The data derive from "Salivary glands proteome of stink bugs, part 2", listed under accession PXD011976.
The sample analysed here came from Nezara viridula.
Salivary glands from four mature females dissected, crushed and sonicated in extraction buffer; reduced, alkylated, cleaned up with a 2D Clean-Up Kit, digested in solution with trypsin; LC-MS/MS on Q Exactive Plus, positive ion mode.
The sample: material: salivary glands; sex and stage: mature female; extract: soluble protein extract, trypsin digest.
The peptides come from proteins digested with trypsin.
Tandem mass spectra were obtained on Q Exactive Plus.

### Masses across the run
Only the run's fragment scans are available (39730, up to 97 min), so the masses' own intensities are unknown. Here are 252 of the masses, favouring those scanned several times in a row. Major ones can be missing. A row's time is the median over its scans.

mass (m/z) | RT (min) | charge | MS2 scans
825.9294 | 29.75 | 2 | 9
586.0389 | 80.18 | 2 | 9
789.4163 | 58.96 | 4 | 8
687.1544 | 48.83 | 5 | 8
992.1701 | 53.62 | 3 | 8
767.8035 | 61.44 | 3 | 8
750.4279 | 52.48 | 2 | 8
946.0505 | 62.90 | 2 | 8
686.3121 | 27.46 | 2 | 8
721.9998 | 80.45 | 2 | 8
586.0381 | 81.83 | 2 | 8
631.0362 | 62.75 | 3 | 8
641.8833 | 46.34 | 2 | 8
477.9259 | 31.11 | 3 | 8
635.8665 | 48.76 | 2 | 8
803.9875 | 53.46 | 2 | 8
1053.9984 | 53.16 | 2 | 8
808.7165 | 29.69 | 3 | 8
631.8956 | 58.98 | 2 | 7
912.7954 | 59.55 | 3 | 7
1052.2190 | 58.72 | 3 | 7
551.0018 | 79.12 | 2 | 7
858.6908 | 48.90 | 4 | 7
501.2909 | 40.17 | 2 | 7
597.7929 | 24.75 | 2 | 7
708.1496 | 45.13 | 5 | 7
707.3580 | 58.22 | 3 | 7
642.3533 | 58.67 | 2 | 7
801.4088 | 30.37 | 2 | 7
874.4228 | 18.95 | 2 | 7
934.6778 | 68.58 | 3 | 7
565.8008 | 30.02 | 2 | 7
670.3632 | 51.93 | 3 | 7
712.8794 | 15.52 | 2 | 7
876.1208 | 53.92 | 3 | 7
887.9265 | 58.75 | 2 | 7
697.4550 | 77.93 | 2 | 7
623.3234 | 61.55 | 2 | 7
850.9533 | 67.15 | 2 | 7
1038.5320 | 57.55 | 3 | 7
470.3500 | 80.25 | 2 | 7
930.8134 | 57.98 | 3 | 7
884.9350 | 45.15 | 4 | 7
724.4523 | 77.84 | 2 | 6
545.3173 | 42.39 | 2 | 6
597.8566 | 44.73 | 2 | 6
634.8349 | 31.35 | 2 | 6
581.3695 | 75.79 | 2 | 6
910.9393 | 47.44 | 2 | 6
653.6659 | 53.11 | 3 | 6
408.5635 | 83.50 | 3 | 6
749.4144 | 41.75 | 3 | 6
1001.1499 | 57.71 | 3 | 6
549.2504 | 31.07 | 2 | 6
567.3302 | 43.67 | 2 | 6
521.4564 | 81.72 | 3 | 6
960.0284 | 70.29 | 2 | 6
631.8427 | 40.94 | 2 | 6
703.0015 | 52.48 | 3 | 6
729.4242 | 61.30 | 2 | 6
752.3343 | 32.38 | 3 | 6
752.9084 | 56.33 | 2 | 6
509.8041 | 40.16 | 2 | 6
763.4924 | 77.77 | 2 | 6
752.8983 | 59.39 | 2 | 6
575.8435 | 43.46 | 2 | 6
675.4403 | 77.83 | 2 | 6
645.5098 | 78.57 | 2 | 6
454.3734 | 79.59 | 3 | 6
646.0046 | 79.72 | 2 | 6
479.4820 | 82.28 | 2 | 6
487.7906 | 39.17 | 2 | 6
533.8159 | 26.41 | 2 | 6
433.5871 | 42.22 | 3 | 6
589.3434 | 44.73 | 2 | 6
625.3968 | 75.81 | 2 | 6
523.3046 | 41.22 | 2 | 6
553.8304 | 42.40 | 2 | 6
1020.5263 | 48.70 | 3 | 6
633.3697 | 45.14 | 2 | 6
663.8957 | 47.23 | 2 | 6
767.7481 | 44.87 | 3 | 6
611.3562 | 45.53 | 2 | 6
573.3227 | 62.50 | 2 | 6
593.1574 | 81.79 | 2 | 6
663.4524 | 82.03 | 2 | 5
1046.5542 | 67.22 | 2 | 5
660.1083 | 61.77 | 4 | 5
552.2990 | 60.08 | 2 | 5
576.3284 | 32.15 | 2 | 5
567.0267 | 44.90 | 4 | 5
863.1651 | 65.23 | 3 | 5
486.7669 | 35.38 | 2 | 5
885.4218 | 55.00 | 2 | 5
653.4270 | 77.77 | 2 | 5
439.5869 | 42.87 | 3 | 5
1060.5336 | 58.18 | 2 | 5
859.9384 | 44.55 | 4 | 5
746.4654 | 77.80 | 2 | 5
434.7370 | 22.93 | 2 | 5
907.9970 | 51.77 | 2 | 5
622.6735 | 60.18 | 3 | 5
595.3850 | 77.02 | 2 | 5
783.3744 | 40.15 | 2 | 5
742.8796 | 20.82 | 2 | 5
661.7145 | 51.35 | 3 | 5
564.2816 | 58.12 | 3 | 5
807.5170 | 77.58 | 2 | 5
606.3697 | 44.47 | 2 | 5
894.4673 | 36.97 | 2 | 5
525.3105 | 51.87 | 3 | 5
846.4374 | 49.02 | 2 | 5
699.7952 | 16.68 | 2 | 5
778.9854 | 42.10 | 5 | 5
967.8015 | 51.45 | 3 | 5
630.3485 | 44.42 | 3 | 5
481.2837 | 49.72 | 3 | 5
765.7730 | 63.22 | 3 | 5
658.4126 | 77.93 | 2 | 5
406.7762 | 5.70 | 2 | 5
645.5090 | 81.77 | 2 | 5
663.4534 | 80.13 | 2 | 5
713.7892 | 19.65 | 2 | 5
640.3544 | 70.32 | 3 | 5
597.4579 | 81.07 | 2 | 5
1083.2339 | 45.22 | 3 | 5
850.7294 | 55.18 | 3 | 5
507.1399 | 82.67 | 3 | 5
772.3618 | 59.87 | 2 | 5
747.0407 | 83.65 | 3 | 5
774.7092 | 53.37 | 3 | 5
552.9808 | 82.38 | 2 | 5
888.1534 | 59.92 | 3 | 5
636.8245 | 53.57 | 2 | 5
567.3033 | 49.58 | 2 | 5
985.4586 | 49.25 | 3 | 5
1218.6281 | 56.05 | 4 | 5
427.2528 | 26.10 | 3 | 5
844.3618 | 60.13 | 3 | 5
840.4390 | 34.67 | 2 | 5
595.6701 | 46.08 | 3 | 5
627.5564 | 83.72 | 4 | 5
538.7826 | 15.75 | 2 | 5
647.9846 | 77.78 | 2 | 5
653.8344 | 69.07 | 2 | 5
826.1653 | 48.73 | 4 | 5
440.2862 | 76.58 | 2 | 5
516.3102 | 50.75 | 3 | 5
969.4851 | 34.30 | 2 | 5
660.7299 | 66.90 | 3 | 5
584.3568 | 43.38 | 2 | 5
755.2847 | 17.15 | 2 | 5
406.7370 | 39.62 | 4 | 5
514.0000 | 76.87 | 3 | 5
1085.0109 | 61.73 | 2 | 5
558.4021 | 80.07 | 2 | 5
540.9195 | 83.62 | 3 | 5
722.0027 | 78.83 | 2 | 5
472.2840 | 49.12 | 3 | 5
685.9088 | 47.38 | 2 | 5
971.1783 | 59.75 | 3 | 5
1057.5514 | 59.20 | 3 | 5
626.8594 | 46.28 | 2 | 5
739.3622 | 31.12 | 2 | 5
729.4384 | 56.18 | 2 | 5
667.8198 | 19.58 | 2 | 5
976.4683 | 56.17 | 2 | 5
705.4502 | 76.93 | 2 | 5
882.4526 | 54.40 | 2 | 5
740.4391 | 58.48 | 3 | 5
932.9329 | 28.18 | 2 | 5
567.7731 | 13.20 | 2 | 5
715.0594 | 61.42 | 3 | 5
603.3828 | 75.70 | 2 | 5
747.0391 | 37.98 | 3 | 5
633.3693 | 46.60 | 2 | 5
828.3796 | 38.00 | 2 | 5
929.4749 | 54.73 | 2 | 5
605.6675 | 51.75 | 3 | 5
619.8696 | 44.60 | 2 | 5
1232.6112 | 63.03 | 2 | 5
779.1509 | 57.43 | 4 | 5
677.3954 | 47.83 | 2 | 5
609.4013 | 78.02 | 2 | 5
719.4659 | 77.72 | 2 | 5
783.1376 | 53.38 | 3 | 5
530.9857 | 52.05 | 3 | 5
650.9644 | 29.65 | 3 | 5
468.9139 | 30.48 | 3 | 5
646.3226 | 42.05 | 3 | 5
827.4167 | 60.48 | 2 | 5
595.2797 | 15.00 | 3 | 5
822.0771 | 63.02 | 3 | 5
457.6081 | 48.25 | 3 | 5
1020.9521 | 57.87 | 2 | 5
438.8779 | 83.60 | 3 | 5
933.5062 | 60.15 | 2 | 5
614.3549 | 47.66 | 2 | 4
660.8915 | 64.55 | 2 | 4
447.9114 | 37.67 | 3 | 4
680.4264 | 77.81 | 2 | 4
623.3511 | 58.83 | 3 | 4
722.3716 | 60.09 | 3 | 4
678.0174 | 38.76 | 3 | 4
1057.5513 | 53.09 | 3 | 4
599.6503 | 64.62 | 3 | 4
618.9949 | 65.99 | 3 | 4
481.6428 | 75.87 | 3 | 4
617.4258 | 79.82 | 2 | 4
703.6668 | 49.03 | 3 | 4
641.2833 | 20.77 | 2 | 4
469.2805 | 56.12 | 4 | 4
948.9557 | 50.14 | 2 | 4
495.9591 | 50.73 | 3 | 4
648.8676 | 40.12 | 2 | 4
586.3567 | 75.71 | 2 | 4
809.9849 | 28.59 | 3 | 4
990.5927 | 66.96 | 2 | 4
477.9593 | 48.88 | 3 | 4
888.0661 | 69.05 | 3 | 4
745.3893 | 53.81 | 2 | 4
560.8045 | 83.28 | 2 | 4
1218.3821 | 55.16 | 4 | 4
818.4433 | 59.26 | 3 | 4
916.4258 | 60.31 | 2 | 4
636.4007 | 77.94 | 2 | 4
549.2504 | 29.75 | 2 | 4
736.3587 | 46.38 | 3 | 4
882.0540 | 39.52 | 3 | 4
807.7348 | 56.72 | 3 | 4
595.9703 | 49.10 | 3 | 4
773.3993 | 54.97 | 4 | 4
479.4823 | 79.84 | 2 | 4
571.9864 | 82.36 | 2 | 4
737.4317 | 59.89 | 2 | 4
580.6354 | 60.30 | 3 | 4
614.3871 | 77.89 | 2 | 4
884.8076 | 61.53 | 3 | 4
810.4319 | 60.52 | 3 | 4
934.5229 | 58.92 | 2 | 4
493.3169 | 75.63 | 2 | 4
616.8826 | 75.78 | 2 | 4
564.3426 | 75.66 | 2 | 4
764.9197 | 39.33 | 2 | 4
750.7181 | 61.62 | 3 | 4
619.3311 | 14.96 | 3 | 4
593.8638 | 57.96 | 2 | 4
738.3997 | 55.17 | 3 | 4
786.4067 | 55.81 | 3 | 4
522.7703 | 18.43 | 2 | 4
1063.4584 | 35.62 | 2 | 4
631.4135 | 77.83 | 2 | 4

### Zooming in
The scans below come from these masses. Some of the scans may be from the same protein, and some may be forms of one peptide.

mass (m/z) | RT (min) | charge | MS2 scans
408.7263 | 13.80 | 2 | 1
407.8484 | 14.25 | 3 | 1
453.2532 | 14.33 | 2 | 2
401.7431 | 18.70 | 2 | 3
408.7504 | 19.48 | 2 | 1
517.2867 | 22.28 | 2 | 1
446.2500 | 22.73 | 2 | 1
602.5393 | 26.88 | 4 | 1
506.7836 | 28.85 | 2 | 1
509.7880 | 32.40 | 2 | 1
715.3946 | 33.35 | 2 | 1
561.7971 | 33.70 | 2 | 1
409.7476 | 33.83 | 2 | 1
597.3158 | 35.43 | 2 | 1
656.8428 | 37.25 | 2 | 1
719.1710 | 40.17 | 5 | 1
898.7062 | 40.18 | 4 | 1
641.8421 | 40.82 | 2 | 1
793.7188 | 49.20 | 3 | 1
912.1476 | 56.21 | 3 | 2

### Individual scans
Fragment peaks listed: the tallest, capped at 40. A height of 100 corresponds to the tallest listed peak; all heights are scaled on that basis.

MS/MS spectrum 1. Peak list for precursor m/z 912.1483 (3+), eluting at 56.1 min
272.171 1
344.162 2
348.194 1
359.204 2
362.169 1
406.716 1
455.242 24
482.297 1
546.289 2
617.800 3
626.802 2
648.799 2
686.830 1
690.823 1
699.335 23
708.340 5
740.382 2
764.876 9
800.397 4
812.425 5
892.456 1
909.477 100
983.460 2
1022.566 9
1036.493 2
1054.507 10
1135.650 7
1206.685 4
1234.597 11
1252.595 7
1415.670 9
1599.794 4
Putative IDs:
  GPLTIEEGADAPTYLALLPPNIESPR (confidence 0.98)
Source protein: carbonyl reductase (NADPH) (NEZAVI_LOCUS12654, A0A9P0MVN7)
Peak assignments: 272.17 [y2] | 359.20 [y3] | 812.43 [y7] | 406.72 [y7++] | 909.48 [y8] | 455.24 [y8++] | 1022.57 [y9] | 1135.65 [y10] | 1206.69 [y11] | 482.30 [b5] | 740.38 [b7] | 983.46 [b10] | 1054.51 [b11] | 1252.60 [b13] | 1415.67 [b14] | 1599.79 [b16] | 892.46 [y8-NH3] | 1036.49 [b11-H2O] | 1234.60 [b13-H2O] | 344.16 [int PTY-H2O] | 348.19 [int YLA] | 362.17 [int PTY] | 546.29 [int PTYLA]

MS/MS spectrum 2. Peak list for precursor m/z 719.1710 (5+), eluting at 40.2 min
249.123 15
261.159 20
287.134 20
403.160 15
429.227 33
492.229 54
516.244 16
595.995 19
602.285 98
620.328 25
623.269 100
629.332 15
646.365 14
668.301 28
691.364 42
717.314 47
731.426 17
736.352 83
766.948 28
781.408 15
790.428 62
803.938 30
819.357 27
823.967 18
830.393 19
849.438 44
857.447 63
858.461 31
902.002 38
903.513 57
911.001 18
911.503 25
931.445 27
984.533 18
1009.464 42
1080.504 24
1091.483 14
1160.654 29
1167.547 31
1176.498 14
Putative IDs:
  LKPAFIKPHGTVTAANSSFLTDGASAC[Carbamidomethyl]LIMSEEK (confidence 0.90)
Source protein: acetyl-CoA C-acyltransferase (NEZAVI_LOCUS4021, A0A9P0EDY0)
Peak assignments: 492.23 [y4] | 623.27 [y5] | 736.35 [y6] | 849.44 [y7] | 1009.46 [y8] | 1080.50 [y9] | 731.43 [b14++] | 766.95 [b15++] | 823.97 [b16++] | 911.00 [b18++] | 984.53 [b19++] | 902.00 [b18-H2O++] | 911.50 [b18++ isotope]
Probable second peptide in the scan: SQAAAENFPFC[Carbamidomethyl]TIDPNESR (3+, m/z 718.66): 287.13 [b3] | 602.29 [y5] | 717.31 [y6] | 819.36 [b8] | 830.39 [y7] | 931.45 [y8]

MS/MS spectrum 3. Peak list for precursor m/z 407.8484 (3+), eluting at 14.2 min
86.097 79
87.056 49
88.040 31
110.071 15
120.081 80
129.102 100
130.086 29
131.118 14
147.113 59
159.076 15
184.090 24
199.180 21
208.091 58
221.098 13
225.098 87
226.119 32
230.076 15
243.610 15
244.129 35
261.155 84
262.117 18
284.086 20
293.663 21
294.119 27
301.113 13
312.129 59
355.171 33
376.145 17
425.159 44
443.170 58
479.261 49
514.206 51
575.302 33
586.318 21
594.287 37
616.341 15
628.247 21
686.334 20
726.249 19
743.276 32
Putative IDs:
  SHSMANDAFNK (confidence 0.99)
Source protein: acetyl-CoA C-acyltransferase (NEZAVI_LOCUS4021, A0A9P0EDY0)
Peak assignments: 147.11 [y1] | 261.16 [y2] | 479.26 [y4] | 594.29 [y5] | 225.10 [b2] | 312.13 [b3] | 443.17 [b4] | 514.21 [b5] | 628.25 [b6] | 743.28 [b7] | 129.10 [y1-H2O] | 130.09 [y1-NH3] | 244.13 [y2-NH3] | 294.12 [b3-H2O] | 425.16 [b4-H2O] | 726.25 [b7-NH3] | 230.08 [int ND] | 262.12 [int FN] | 301.11 [int AND] | 87.06 [N immonium] | 88.04 [D immonium] | 110.07 [H immonium] | 120.08 [F immonium]

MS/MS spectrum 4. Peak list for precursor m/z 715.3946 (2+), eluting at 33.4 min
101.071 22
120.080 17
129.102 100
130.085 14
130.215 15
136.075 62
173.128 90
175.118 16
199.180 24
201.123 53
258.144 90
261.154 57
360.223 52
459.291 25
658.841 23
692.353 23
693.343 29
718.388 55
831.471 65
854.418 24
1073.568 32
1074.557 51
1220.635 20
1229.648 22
Putative IDs:
  SLGVNQIC[Carbamidomethyl]VVVNK (confidence 0.99)
Source protein: Tr-type G domain-containing protein (NEZAVI_LOCUS1029, A0A9P0E0U1)
Peak assignments: 261.15 [y2] | 360.22 [y3] | 459.29 [y4] | 718.39 [y6] | 831.47 [y7] | 1073.57 [y9] | 201.12 [b2] | 258.14 [b3] | 129.10 [y1-H2O] | 130.09 [y1-NH3] | 854.42 [b8-H2O] | 173.13 [a2] | 101.07 [Q immonium]

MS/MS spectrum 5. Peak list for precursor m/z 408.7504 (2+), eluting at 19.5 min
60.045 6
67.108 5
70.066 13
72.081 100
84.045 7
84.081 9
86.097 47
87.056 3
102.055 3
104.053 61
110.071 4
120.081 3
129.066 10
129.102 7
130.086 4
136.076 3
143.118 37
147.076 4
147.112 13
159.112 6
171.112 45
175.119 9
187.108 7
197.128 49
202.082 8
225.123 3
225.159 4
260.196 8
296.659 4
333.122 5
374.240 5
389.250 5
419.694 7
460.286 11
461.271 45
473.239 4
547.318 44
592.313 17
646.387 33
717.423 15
Putative IDs:
  VAVSALTR (confidence 0.99)
Source protein: carbonyl reductase (NADPH) (NEZAVI_LOCUS12654, A0A9P0MVN7)
Peak assignments: 175.12 [y1] | 389.25 [y3] | 460.29 [y4] | 547.32 [y5] | 646.39 [y6] | 717.42 [y7] | 171.11 [b2] | 143.12 [a2] | 159.11 [int VS-CO] | 187.11 [int VS] | 60.05 [S immonium] | 72.08 [V immonium] | 86.10 [L/I immonium]

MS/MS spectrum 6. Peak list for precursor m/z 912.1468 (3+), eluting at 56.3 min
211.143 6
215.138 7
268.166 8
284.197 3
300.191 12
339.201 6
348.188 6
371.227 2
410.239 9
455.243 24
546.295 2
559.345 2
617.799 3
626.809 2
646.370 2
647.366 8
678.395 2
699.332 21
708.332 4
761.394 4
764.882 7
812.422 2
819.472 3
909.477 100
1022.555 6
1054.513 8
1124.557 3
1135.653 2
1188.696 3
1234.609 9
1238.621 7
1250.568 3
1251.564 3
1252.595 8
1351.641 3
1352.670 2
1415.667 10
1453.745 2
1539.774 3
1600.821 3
Same precursor as scan 1 and at about the same time. Recurring here: that scan's b11, b13, b14, y7, y8, y8++, y9 and y10.
Putative IDs:
  GPLTIEEGADAPTYLALLPPNIESPR (confidence 0.90)
Source protein: carbonyl reductase (NADPH) (NEZAVI_LOCUS12654, A0A9P0MVN7)
Peak assignments: 812.42 [y7] | 909.48 [y8] | 455.24 [y8++] | 1022.56 [y9] | 1135.65 [y10] | 268.17 [b3] | 1054.51 [b11] | 1252.60 [b13] | 1415.67 [b14] | 1234.61 [b13-H2O] | 211.14 [int PL] | 215.14 [int LT] | 546.30 [int PTYLA]

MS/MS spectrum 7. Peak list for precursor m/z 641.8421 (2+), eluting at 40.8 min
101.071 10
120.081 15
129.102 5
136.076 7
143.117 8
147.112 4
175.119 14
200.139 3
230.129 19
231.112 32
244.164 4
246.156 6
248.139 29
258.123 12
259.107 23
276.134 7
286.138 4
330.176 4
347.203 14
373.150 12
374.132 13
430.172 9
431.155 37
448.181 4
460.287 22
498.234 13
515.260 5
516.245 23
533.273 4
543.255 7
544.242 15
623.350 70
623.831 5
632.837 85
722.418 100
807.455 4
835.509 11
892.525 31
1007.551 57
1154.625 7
Putative IDs:
  QFDGIVYLTAR (confidence 0.99)
Source protein: carbonyl reductase (NADPH) (NEZAVI_LOCUS12654, A0A9P0MVN7)
Peak assignments: 175.12 [y1] | 246.16 [y2] | 347.20 [y3] | 460.29 [y4] | 623.35 [y5] | 722.42 [y6] | 835.51 [y7] | 892.53 [y8] | 1007.55 [y9] | 1154.63 [y10] | 276.13 [b2] | 448.18 [b4] | 330.18 [y3-NH3] | 258.12 [b2-H2O] | 259.11 [b2-NH3] | 373.15 [b3-H2O] | 374.13 [b3-NH3] | 430.17 [b4-H2O] | 431.16 [b4-NH3] | 543.26 [b5-H2O] | 544.24 [b5-NH3] | 101.07 [a1] | 248.14 [a2] | 632.84 [parent-H2O++] | 286.14 [int DGI] | 120.08 [F immonium] | 136.08 [Y immonium]

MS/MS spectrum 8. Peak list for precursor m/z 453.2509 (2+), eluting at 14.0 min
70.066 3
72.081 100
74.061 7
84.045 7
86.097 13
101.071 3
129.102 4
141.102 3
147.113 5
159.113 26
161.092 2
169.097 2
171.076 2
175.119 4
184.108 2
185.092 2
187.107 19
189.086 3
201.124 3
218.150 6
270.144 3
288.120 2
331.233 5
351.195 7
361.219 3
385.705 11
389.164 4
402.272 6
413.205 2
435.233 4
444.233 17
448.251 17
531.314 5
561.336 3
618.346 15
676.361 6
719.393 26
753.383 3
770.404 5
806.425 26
Putative IDs:
  VSTSEALAK (confidence 0.99)
Source protein: acetyl-CoA C-acyltransferase (NEZAVI_LOCUS4021, A0A9P0EDY0)
Peak assignments: 147.11 [y1] | 218.15 [y2] | 331.23 [y3] | 402.27 [y4] | 531.31 [y5] | 618.35 [y6] | 719.39 [y7] | 806.43 [y8] | 187.11 [b2] | 129.10 [y1-H2O] | 201.12 [y2-NH3] | 351.20 [y7-H2O++] | 169.10 [b2-H2O] | 270.14 [b3-H2O] | 159.11 [a2] | 161.09 [int ST-CO] | 171.08 [int ST-H2O] | 189.09 [int ST] | 288.12 [int SEA] | 389.16 [int TSEA] | 72.08 [V immonium] | 74.06 [T immonium] | 84.05 [E-H2O immonium] | 86.10 [L/I immonium]

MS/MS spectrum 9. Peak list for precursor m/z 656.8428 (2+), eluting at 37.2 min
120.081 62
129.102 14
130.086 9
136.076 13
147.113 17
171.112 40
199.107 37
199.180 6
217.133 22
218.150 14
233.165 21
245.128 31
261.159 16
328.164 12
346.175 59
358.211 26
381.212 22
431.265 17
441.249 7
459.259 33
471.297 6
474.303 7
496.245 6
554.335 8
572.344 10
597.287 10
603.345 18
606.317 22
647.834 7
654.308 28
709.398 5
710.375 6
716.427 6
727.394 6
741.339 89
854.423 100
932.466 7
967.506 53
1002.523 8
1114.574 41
Putative IDs:
  TPFLLSGTDYAK (confidence 0.99)
Source protein: acetyl-CoA C-acyltransferase (NEZAVI_LOCUS4021, A0A9P0EDY0)
Peak assignments: 147.11 [y1] | 218.15 [y2] | 381.21 [y3] | 597.29 [y5] | 654.31 [y6] | 741.34 [y7] | 854.42 [y8] | 967.51 [y9] | 1114.57 [y10] | 606.32 [y11++] | 199.11 [b2] | 346.18 [b3] | 459.26 [b4] | 572.34 [b5] | 932.47 [b9] | 129.10 [y1-H2O] | 130.09 [y1-NH3] | 328.16 [b3-H2O] | 441.25 [b4-H2O] | 554.34 [b5-H2O] | 171.11 [a2] | 431.27 [a4] | 647.83 [parent-H2O++] | 217.13 [int PF-CO] | 233.17 [int FL-CO] | 245.13 [int PF] | 261.16 [int FL] | 358.21 [int PFL] | 471.30 [int PFLL] | 120.08 [F immonium] | 136.08 [Y immonium]
Probable second peptide in the scan: QKDELIIEGNNIELVSR (3+, m/z 657.35): 474.30 [y4] | 603.35 [y5] | 716.43 [y6] | 727.39 [b6]

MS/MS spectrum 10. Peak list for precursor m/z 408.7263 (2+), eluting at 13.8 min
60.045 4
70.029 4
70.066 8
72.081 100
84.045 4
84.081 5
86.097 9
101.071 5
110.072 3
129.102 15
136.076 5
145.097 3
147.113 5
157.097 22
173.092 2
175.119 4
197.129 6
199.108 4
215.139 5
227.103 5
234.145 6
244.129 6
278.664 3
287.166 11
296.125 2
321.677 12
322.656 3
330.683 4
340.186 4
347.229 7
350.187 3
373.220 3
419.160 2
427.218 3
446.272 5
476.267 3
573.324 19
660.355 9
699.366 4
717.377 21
Putative IDs:
  VGSPELSK (confidence 0.99)
Source protein: acetyl-CoA C-acyltransferase (NEZAVI_LOCUS4021, A0A9P0EDY0)
Peak assignments: 147.11 [y1] | 234.15 [y2] | 347.23 [y3] | 476.27 [y4] | 573.32 [y5] | 287.17 [y5++] | 660.36 [y6] | 330.68 [y6++] | 717.38 [y7] | 157.10 [b2] | 244.13 [b3] | 321.68 [y6-H2O++] | 699.37 [y7-H2O] | 350.19 [y7-H2O++] | 129.10 [a2] | 199.11 [int PE-CO] | 227.10 [int PE] | 340.19 [int PEL] | 427.22 [int SPEL] | 60.05 [S immonium] | 70.07 [P immonium] | 72.08 [V immonium] | 84.05 [E-H2O immonium] | 84.08 [K-NH3 immonium] | 86.10 [L/I immonium]

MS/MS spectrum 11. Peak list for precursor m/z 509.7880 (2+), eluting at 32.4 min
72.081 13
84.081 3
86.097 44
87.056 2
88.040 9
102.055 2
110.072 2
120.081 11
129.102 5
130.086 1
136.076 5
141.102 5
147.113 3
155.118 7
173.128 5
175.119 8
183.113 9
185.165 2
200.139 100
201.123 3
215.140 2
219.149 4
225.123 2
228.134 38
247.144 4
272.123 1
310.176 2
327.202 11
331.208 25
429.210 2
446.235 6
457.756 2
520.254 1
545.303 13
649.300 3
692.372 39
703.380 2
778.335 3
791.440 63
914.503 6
Putative IDs:
  NIVFVDGVR (confidence 0.99)
Source protein: acetyl-CoA C-acyltransferase (NEZAVI_LOCUS4021, A0A9P0EDY0)
Peak assignments: 175.12 [y1] | 331.21 [y3] | 446.24 [y4] | 545.30 [y5] | 692.37 [y6] | 791.44 [y7] | 228.13 [b2] | 327.20 [b3] | 429.21 [y4-NH3] | 310.18 [b3-NH3] | 87.06 [a1] | 200.14 [a2] | 219.15 [int VF-CO] | 247.14 [int VF] | 272.12 [int VDG] | 72.08 [V immonium] | 86.10 [L/I immonium] | 88.04 [D immonium] | 120.08 [F immonium]

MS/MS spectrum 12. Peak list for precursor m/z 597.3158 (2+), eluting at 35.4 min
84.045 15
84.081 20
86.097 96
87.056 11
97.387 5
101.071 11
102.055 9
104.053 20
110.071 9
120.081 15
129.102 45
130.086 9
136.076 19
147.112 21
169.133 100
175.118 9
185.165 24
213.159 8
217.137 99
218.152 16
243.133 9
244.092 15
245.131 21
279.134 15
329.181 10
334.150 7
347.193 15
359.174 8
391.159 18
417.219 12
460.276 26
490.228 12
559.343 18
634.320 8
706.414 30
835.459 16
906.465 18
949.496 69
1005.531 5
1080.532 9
Putative IDs:
  LMNEFVIEAK (confidence 0.99)
Source protein: carbonyl reductase (NADPH) (NEZAVI_LOCUS12654, A0A9P0MVN7)
Peak assignments: 147.11 [y1] | 218.15 [y2] | 347.19 [y3] | 460.28 [y4] | 559.34 [y5] | 706.41 [y6] | 835.46 [y7] | 949.50 [y8] | 1080.53 [y9] | 245.13 [b2] | 359.17 [b3] | 129.10 [y1-H2O] | 130.09 [y1-NH3] | 329.18 [y3-H2O] | 217.14 [a2] | 185.17 [int VI-CO] | 213.16 [int VI] | 243.13 [int IE] | 244.09 [int NE] | 391.16 [int NEF] | 490.23 [int NEFV] | 84.05 [E-H2O immonium] | 84.08 [K-NH3 immonium] | 86.10 [L/I immonium] | 87.06 [N immonium] | 102.06 [E immonium] | 104.05 [M immonium] | 120.08 [F immonium]

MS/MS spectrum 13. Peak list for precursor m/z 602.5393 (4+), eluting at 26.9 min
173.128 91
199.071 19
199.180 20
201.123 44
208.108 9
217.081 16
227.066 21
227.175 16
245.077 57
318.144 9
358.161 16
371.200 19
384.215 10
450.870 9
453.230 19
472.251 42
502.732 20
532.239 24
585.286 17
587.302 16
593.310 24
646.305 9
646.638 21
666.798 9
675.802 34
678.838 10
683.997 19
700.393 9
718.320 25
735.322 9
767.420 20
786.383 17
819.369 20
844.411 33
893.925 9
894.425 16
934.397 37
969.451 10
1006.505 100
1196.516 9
Putative IDs:
  EDIIVNHVHPGYVDTDMTSHK (confidence 0.99)
Source protein: carbonyl reductase (NADPH) (NEZAVI_LOCUS12654, A0A9P0MVN7)
Peak assignments: 371.20 [y3] | 472.25 [y4] | 718.32 [y6] | 819.37 [y7] | 934.40 [y8] | 1196.52 [y10] | 675.80 [y12++] | 450.87 [y12+++] | 646.31 [y17+++] | 684.00 [y18+++] | 245.08 [b2] | 358.16 [b3] | 585.29 [y5-H2O] | 666.80 [y12-H2O++] | 735.32 [y13-H2O++] | 227.07 [b2-H2O] | 453.23 [b4-H2O] | 678.84 [b12-H2O++] | 786.38 [b14-NH3++] | 893.93 [b16-H2O++] | 894.43 [b16-NH3++] | 217.08 [a2] | 199.18 [int II-CO] | 227.18 [int II] | 318.14 [int PGY] | 532.24 [int PGYVD] | 646.64 [y17+++ isotope]

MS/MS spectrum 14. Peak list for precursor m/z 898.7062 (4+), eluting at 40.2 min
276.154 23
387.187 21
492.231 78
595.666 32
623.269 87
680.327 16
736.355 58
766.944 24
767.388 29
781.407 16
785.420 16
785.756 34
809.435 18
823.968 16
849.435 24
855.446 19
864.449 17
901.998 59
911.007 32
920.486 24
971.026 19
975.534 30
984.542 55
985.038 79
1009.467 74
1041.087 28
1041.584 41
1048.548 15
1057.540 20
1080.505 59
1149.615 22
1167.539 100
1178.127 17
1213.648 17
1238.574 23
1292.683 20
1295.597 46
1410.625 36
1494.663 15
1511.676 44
Same neutral mass as scan 2, at another charge and at about the same time. The peaks in common include that scan's b18++, b19++, y4, y5, y6, y7, y8 and y9.
Putative IDs:
  LKPAFIKPHGTVTAANSSFLTDGASAC[Carbamidomethyl]LIMSEEK (confidence 0.90)
Source protein: acetyl-CoA C-acyltransferase (NEZAVI_LOCUS4021, A0A9P0EDY0)
Peak assignments: 276.15 [y2] | 492.23 [y4] | 623.27 [y5] | 736.36 [y6] | 849.44 [y7] | 1009.47 [y8] | 1080.51 [y9] | 1167.54 [y10] | 1238.57 [y11] | 1295.60 [y12] | 1410.63 [y13] | 1511.68 [y14] | 766.94 [b15++] | 823.97 [b16++] | 911.01 [b18++] | 984.54 [b19++] | 1041.09 [b20++] | 785.42 [b23+++] | 387.19 [y3-H2O] | 1494.66 [y14-NH3] | 902.00 [b18-H2O++] | 975.53 [b19-H2O++] | 785.76 [b23+++ isotope] | 985.04 [b19++ isotope] | 1041.58 [b20++ isotope]

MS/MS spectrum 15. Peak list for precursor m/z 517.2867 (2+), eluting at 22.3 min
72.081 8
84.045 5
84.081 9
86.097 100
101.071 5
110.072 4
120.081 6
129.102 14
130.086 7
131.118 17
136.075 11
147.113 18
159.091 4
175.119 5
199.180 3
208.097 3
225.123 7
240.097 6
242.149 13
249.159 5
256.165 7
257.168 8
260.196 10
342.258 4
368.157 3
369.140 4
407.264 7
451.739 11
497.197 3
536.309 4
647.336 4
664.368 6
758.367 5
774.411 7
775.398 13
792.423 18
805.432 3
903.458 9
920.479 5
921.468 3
Putative IDs:
  IQQQEFLK (confidence 0.99)
Source protein: carbonyl reductase (NADPH) (NEZAVI_LOCUS12654, A0A9P0MVN7)
Peak assignments: 147.11 [y1] | 260.20 [y2] | 407.26 [y3] | 536.31 [y4] | 664.37 [y5] | 792.42 [y6] | 920.48 [y7] | 242.15 [b2] | 129.10 [y1-H2O] | 130.09 [y1-NH3] | 647.34 [y5-NH3] | 774.41 [y6-H2O] | 775.40 [y6-NH3] | 903.46 [y7-NH3] | 451.74 [y7-H2O++] | 225.12 [b2-NH3] | 84.05 [E-H2O immonium] | 84.08 [K-NH3 immonium] | 86.10 [L/I immonium] | 101.07 [Q immonium] | 120.08 [F immonium]

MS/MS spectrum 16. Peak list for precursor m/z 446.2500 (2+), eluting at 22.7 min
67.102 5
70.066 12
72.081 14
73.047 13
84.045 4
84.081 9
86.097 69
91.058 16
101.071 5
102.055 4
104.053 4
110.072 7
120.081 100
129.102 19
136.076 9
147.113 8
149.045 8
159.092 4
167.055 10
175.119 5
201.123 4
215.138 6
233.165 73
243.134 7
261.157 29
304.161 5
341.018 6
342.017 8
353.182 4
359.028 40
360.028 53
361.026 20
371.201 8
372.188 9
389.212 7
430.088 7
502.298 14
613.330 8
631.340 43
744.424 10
Putative IDs:
  FLEIQNK (confidence 0.99)
Source protein: Tr-type G domain-containing protein (NEZAVI_LOCUS1029, A0A9P0E0U1)
Peak assignments: 147.11 [y1] | 389.21 [y3] | 502.30 [y4] | 744.42 [y6] | 261.16 [b2] | 631.34 [b5] | 129.10 [y1-H2O] | 371.20 [y3-H2O] | 372.19 [b3-H2O] | 613.33 [b5-H2O] | 233.17 [a2] | 215.14 [int LE-CO] | 243.13 [int LE] | 84.05 [E-H2O immonium] | 84.08 [K-NH3 immonium] | 86.10 [L/I immonium] | 101.07 [Q immonium] | 102.06 [E immonium] | 120.08 [F immonium]

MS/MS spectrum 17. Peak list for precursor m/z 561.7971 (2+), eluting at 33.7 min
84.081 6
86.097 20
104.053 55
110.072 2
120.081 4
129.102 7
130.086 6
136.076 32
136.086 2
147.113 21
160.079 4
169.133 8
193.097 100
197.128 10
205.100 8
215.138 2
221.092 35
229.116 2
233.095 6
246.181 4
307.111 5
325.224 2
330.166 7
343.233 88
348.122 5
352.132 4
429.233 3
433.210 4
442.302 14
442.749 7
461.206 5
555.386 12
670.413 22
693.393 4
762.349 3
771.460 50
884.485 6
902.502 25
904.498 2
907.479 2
Putative IDs:
  GYMTDIVPVK (confidence 0.99)
Source protein: acetyl-CoA C-acyltransferase (NEZAVI_LOCUS4021, A0A9P0EDY0)
Peak assignments: 147.11 [y1] | 246.18 [y2] | 343.23 [y3] | 442.30 [y4] | 555.39 [y5] | 670.41 [y6] | 771.46 [y7] | 902.50 [y8] | 221.09 [b2] | 352.13 [b3] | 129.10 [y1-H2O] | 130.09 [y1-NH3] | 325.22 [y3-H2O] | 884.49 [y8-H2O] | 442.75 [y8-H2O++] | 762.35 [b7-H2O] | 193.10 [a2] | 169.13 [int VP-CO] | 197.13 [int VP] | 205.10 [int MT-CO] | 229.12 [int DI] | 233.10 [int MT] | 330.17 [int TDI] | 348.12 [int MTD] | 429.23 [int TDIV] | 461.21 [int MTDI] | 84.08 [K-NH3 immonium] | 86.10 [L/I immonium] | 104.05 [M immonium] | 136.08 [Y immonium]

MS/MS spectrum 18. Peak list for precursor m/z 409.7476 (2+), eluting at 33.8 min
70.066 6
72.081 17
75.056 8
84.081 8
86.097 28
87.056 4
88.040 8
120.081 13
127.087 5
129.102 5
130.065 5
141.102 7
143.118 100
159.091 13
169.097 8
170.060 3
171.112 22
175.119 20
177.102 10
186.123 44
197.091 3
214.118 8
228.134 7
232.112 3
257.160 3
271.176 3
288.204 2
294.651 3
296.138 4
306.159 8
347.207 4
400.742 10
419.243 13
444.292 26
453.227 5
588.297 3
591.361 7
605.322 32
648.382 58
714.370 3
Putative IDs:
  GIGFGIVR (confidence 0.99)
Source protein: carbonyl reductase (NADPH) (NEZAVI_LOCUS12654, A0A9P0MVN7)
Peak assignments: 175.12 [y1] | 444.29 [y4] | 591.36 [y5] | 648.38 [y6] | 171.11 [b2] | 228.13 [b3] | 257.16 [y2-NH3] | 143.12 [a2] | 400.74 [parent-H2O++] | 72.08 [V immonium] | 86.10 [L/I immonium] | 120.08 [F immonium]

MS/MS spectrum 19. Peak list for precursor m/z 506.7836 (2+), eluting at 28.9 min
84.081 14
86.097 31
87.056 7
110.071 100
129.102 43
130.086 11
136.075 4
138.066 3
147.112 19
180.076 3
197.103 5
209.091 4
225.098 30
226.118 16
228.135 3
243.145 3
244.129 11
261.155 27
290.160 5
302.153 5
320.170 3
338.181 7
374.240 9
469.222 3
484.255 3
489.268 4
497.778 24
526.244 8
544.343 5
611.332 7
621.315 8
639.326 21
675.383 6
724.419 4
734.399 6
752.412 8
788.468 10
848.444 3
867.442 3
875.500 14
Putative IDs:
  HSLMGLLNK (confidence 0.99)
Source protein: acetyl-CoA C-acyltransferase (NEZAVI_LOCUS4021, A0A9P0EDY0)
Peak assignments: 147.11 [y1] | 261.16 [y2] | 374.24 [y3] | 544.34 [y5] | 675.38 [y6] | 788.47 [y7] | 875.50 [y8] | 225.10 [b2] | 338.18 [b3] | 469.22 [b4] | 526.24 [b5] | 639.33 [b6] | 320.17 [b6++] | 752.41 [b7] | 129.10 [y1-H2O] | 130.09 [y1-NH3] | 243.15 [y2-H2O] | 244.13 [y2-NH3] | 621.32 [b6-H2O] | 734.40 [b7-H2O] | 848.44 [b8-H2O] | 197.10 [a2] | 611.33 [a6] | 724.42 [a7] | 497.78 [parent-H2O++] | 228.14 [int LN] | 302.15 [int LMG] | 84.08 [K-NH3 immonium] | 86.10 [L/I immonium] | 87.06 [N immonium] | 110.07 [H immonium]

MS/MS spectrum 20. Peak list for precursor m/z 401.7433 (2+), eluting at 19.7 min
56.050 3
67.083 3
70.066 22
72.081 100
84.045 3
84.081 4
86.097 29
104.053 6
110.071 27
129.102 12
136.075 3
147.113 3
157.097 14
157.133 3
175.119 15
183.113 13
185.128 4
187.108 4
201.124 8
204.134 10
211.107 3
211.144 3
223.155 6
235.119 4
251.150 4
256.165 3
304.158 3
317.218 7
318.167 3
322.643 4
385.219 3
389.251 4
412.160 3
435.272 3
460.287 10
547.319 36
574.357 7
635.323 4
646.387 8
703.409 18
Putative IDs:
  VGVSALTR (confidence 0.99)
Source protein: carbonyl reductase (NADPH) (NEZAVI_LOCUS12654, A0A9P0MVN7)
Peak assignments: 175.12 [y1] | 389.25 [y3] | 460.29 [y4] | 547.32 [y5] | 646.39 [y6] | 703.41 [y7] | 157.10 [b2] | 256.17 [b3] | 129.10 [a2] | 157.13 [int AL-CO] | 185.13 [int AL] | 187.11 [int VS] | 72.08 [V immonium] | 86.10 [L/I immonium]

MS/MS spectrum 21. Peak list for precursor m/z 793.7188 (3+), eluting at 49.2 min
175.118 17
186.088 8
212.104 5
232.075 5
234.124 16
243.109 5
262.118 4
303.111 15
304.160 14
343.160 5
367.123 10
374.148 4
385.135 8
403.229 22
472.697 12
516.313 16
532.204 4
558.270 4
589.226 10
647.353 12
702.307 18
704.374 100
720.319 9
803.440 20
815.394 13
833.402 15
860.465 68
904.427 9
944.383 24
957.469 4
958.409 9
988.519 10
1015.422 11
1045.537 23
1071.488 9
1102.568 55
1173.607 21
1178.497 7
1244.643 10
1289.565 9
Putative IDs:
  EDGTFGLIAAC[Carbamidomethyl]AAGGQGVGMIVER (confidence 0.99)
Source protein: acetyl-CoA C-acyltransferase (NEZAVI_LOCUS4021, A0A9P0EDY0)
Peak assignments: 175.12 [y1] | 304.16 [y2] | 403.23 [y3] | 516.31 [y4] | 647.35 [y5] | 704.37 [y6] | 803.44 [y7] | 860.47 [y8] | 988.52 [y9] | 1045.54 [y10] | 1102.57 [y11] | 1173.61 [y12] | 1244.64 [y13] | 720.32 [b7] | 833.40 [b8] | 385.14 [b4-H2O] | 532.20 [b5-H2O] | 589.23 [b6-H2O] | 702.31 [b7-H2O] | 815.39 [b8-H2O] | 957.47 [b10-H2O] | 186.09 [int GQ] | 232.08 [int AC[Carbamidomethyl]] | 243.11 [int GGQ] | 303.11 [int AAC[Carbamidomethyl]] | 374.15 [int AAC[Carbamidomethyl]A]

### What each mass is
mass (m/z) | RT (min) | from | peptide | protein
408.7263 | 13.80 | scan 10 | VGSPELSK | acetyl-CoA C-acyltransferase (A0A9P0EDY0)
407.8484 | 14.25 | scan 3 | SHSMANDAFNK | acetyl-CoA C-acyltransferase (A0A9P0EDY0)
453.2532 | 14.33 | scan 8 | VSTSEALAK | acetyl-CoA C-acyltransferase (A0A9P0EDY0)
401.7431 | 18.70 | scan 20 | VGVSALTR | carbonyl reductase (NADPH) (A0A9P0MVN7)
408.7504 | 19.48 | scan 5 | VAVSALTR | carbonyl reductase (NADPH) (A0A9P0MVN7)
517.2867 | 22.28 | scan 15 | IQQQEFLK | carbonyl reductase (NADPH) (A0A9P0MVN7)
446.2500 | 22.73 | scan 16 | FLEIQNK | Tr-type G domain-containing protein (A0A9P0E0U1)
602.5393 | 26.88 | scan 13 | EDIIVNHVHPGYVDTDMTSHK | carbonyl reductase (NADPH) (A0A9P0MVN7)
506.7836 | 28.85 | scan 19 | HSLMGLLNK | acetyl-CoA C-acyltransferase (A0A9P0EDY0)
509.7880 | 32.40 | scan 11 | NIVFVDGVR | acetyl-CoA C-acyltransferase (A0A9P0EDY0)
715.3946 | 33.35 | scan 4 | SLGVNQIC[Carbamidomethyl]VVVNK | Tr-type G domain-containing protein (A0A9P0E0U1)
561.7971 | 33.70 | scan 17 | GYMTDIVPVK | acetyl-CoA C-acyltransferase (A0A9P0EDY0)
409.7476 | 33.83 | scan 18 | GIGFGIVR | carbonyl reductase (NADPH) (A0A9P0MVN7)
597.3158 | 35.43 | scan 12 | LMNEFVIEAK | carbonyl reductase (NADPH) (A0A9P0MVN7)
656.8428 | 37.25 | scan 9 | TPFLLSGTDYAK | acetyl-CoA C-acyltransferase (A0A9P0EDY0)
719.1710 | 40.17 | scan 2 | LKPAFIKPHGTVTAANSSFLTDGASAC[Carbamidomethyl]LIMSEEK | acetyl-CoA C-acyltransferase (A0A9P0EDY0)
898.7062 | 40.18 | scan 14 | LKPAFIKPHGTVTAANSSFLTDGASAC[Carbamidomethyl]LIMSEEK | acetyl-CoA C-acyltransferase (A0A9P0EDY0)
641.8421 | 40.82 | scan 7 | QFDGIVYLTAR | carbonyl reductase (NADPH) (A0A9P0MVN7)
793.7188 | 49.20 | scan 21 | EDGTFGLIAAC[Carbamidomethyl]AAGGQGVGMIVER | acetyl-CoA C-acyltransferase (A0A9P0EDY0)
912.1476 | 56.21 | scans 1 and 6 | GPLTIEEGADAPTYLALLPPNIESPR | carbonyl reductase (NADPH) (A0A9P0MVN7)

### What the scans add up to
- Scans 1, 5, 6, 7, 12, 13, 15, 18 and 20: 8 peptides of carbonyl reductase (NADPH) (NEZAVI_LOCUS12654, A0A9P0MVN7). These scans cover residues 15-22, 27-37, 197-204, 641-650, 669-684 and 688-734 of its 986 residues.
- Scans 2, 3, 8, 9, 10, 11, 14, 17, 19 and 21: 9 peptides of acetyl-CoA C-acyltransferase (NEZAVI_LOCUS4021, A0A9P0EDY0). These scans cover residues 44-64, 73-81, 239-259, 275-317, 401-408 and 440-463 of its 470 residues.
- Scans 4 and 16: 2 peptides of Tr-type G domain-containing protein (NEZAVI_LOCUS1029, A0A9P0E0U1). These scans cover residues 70-82 and 93-99 of its 371 residues.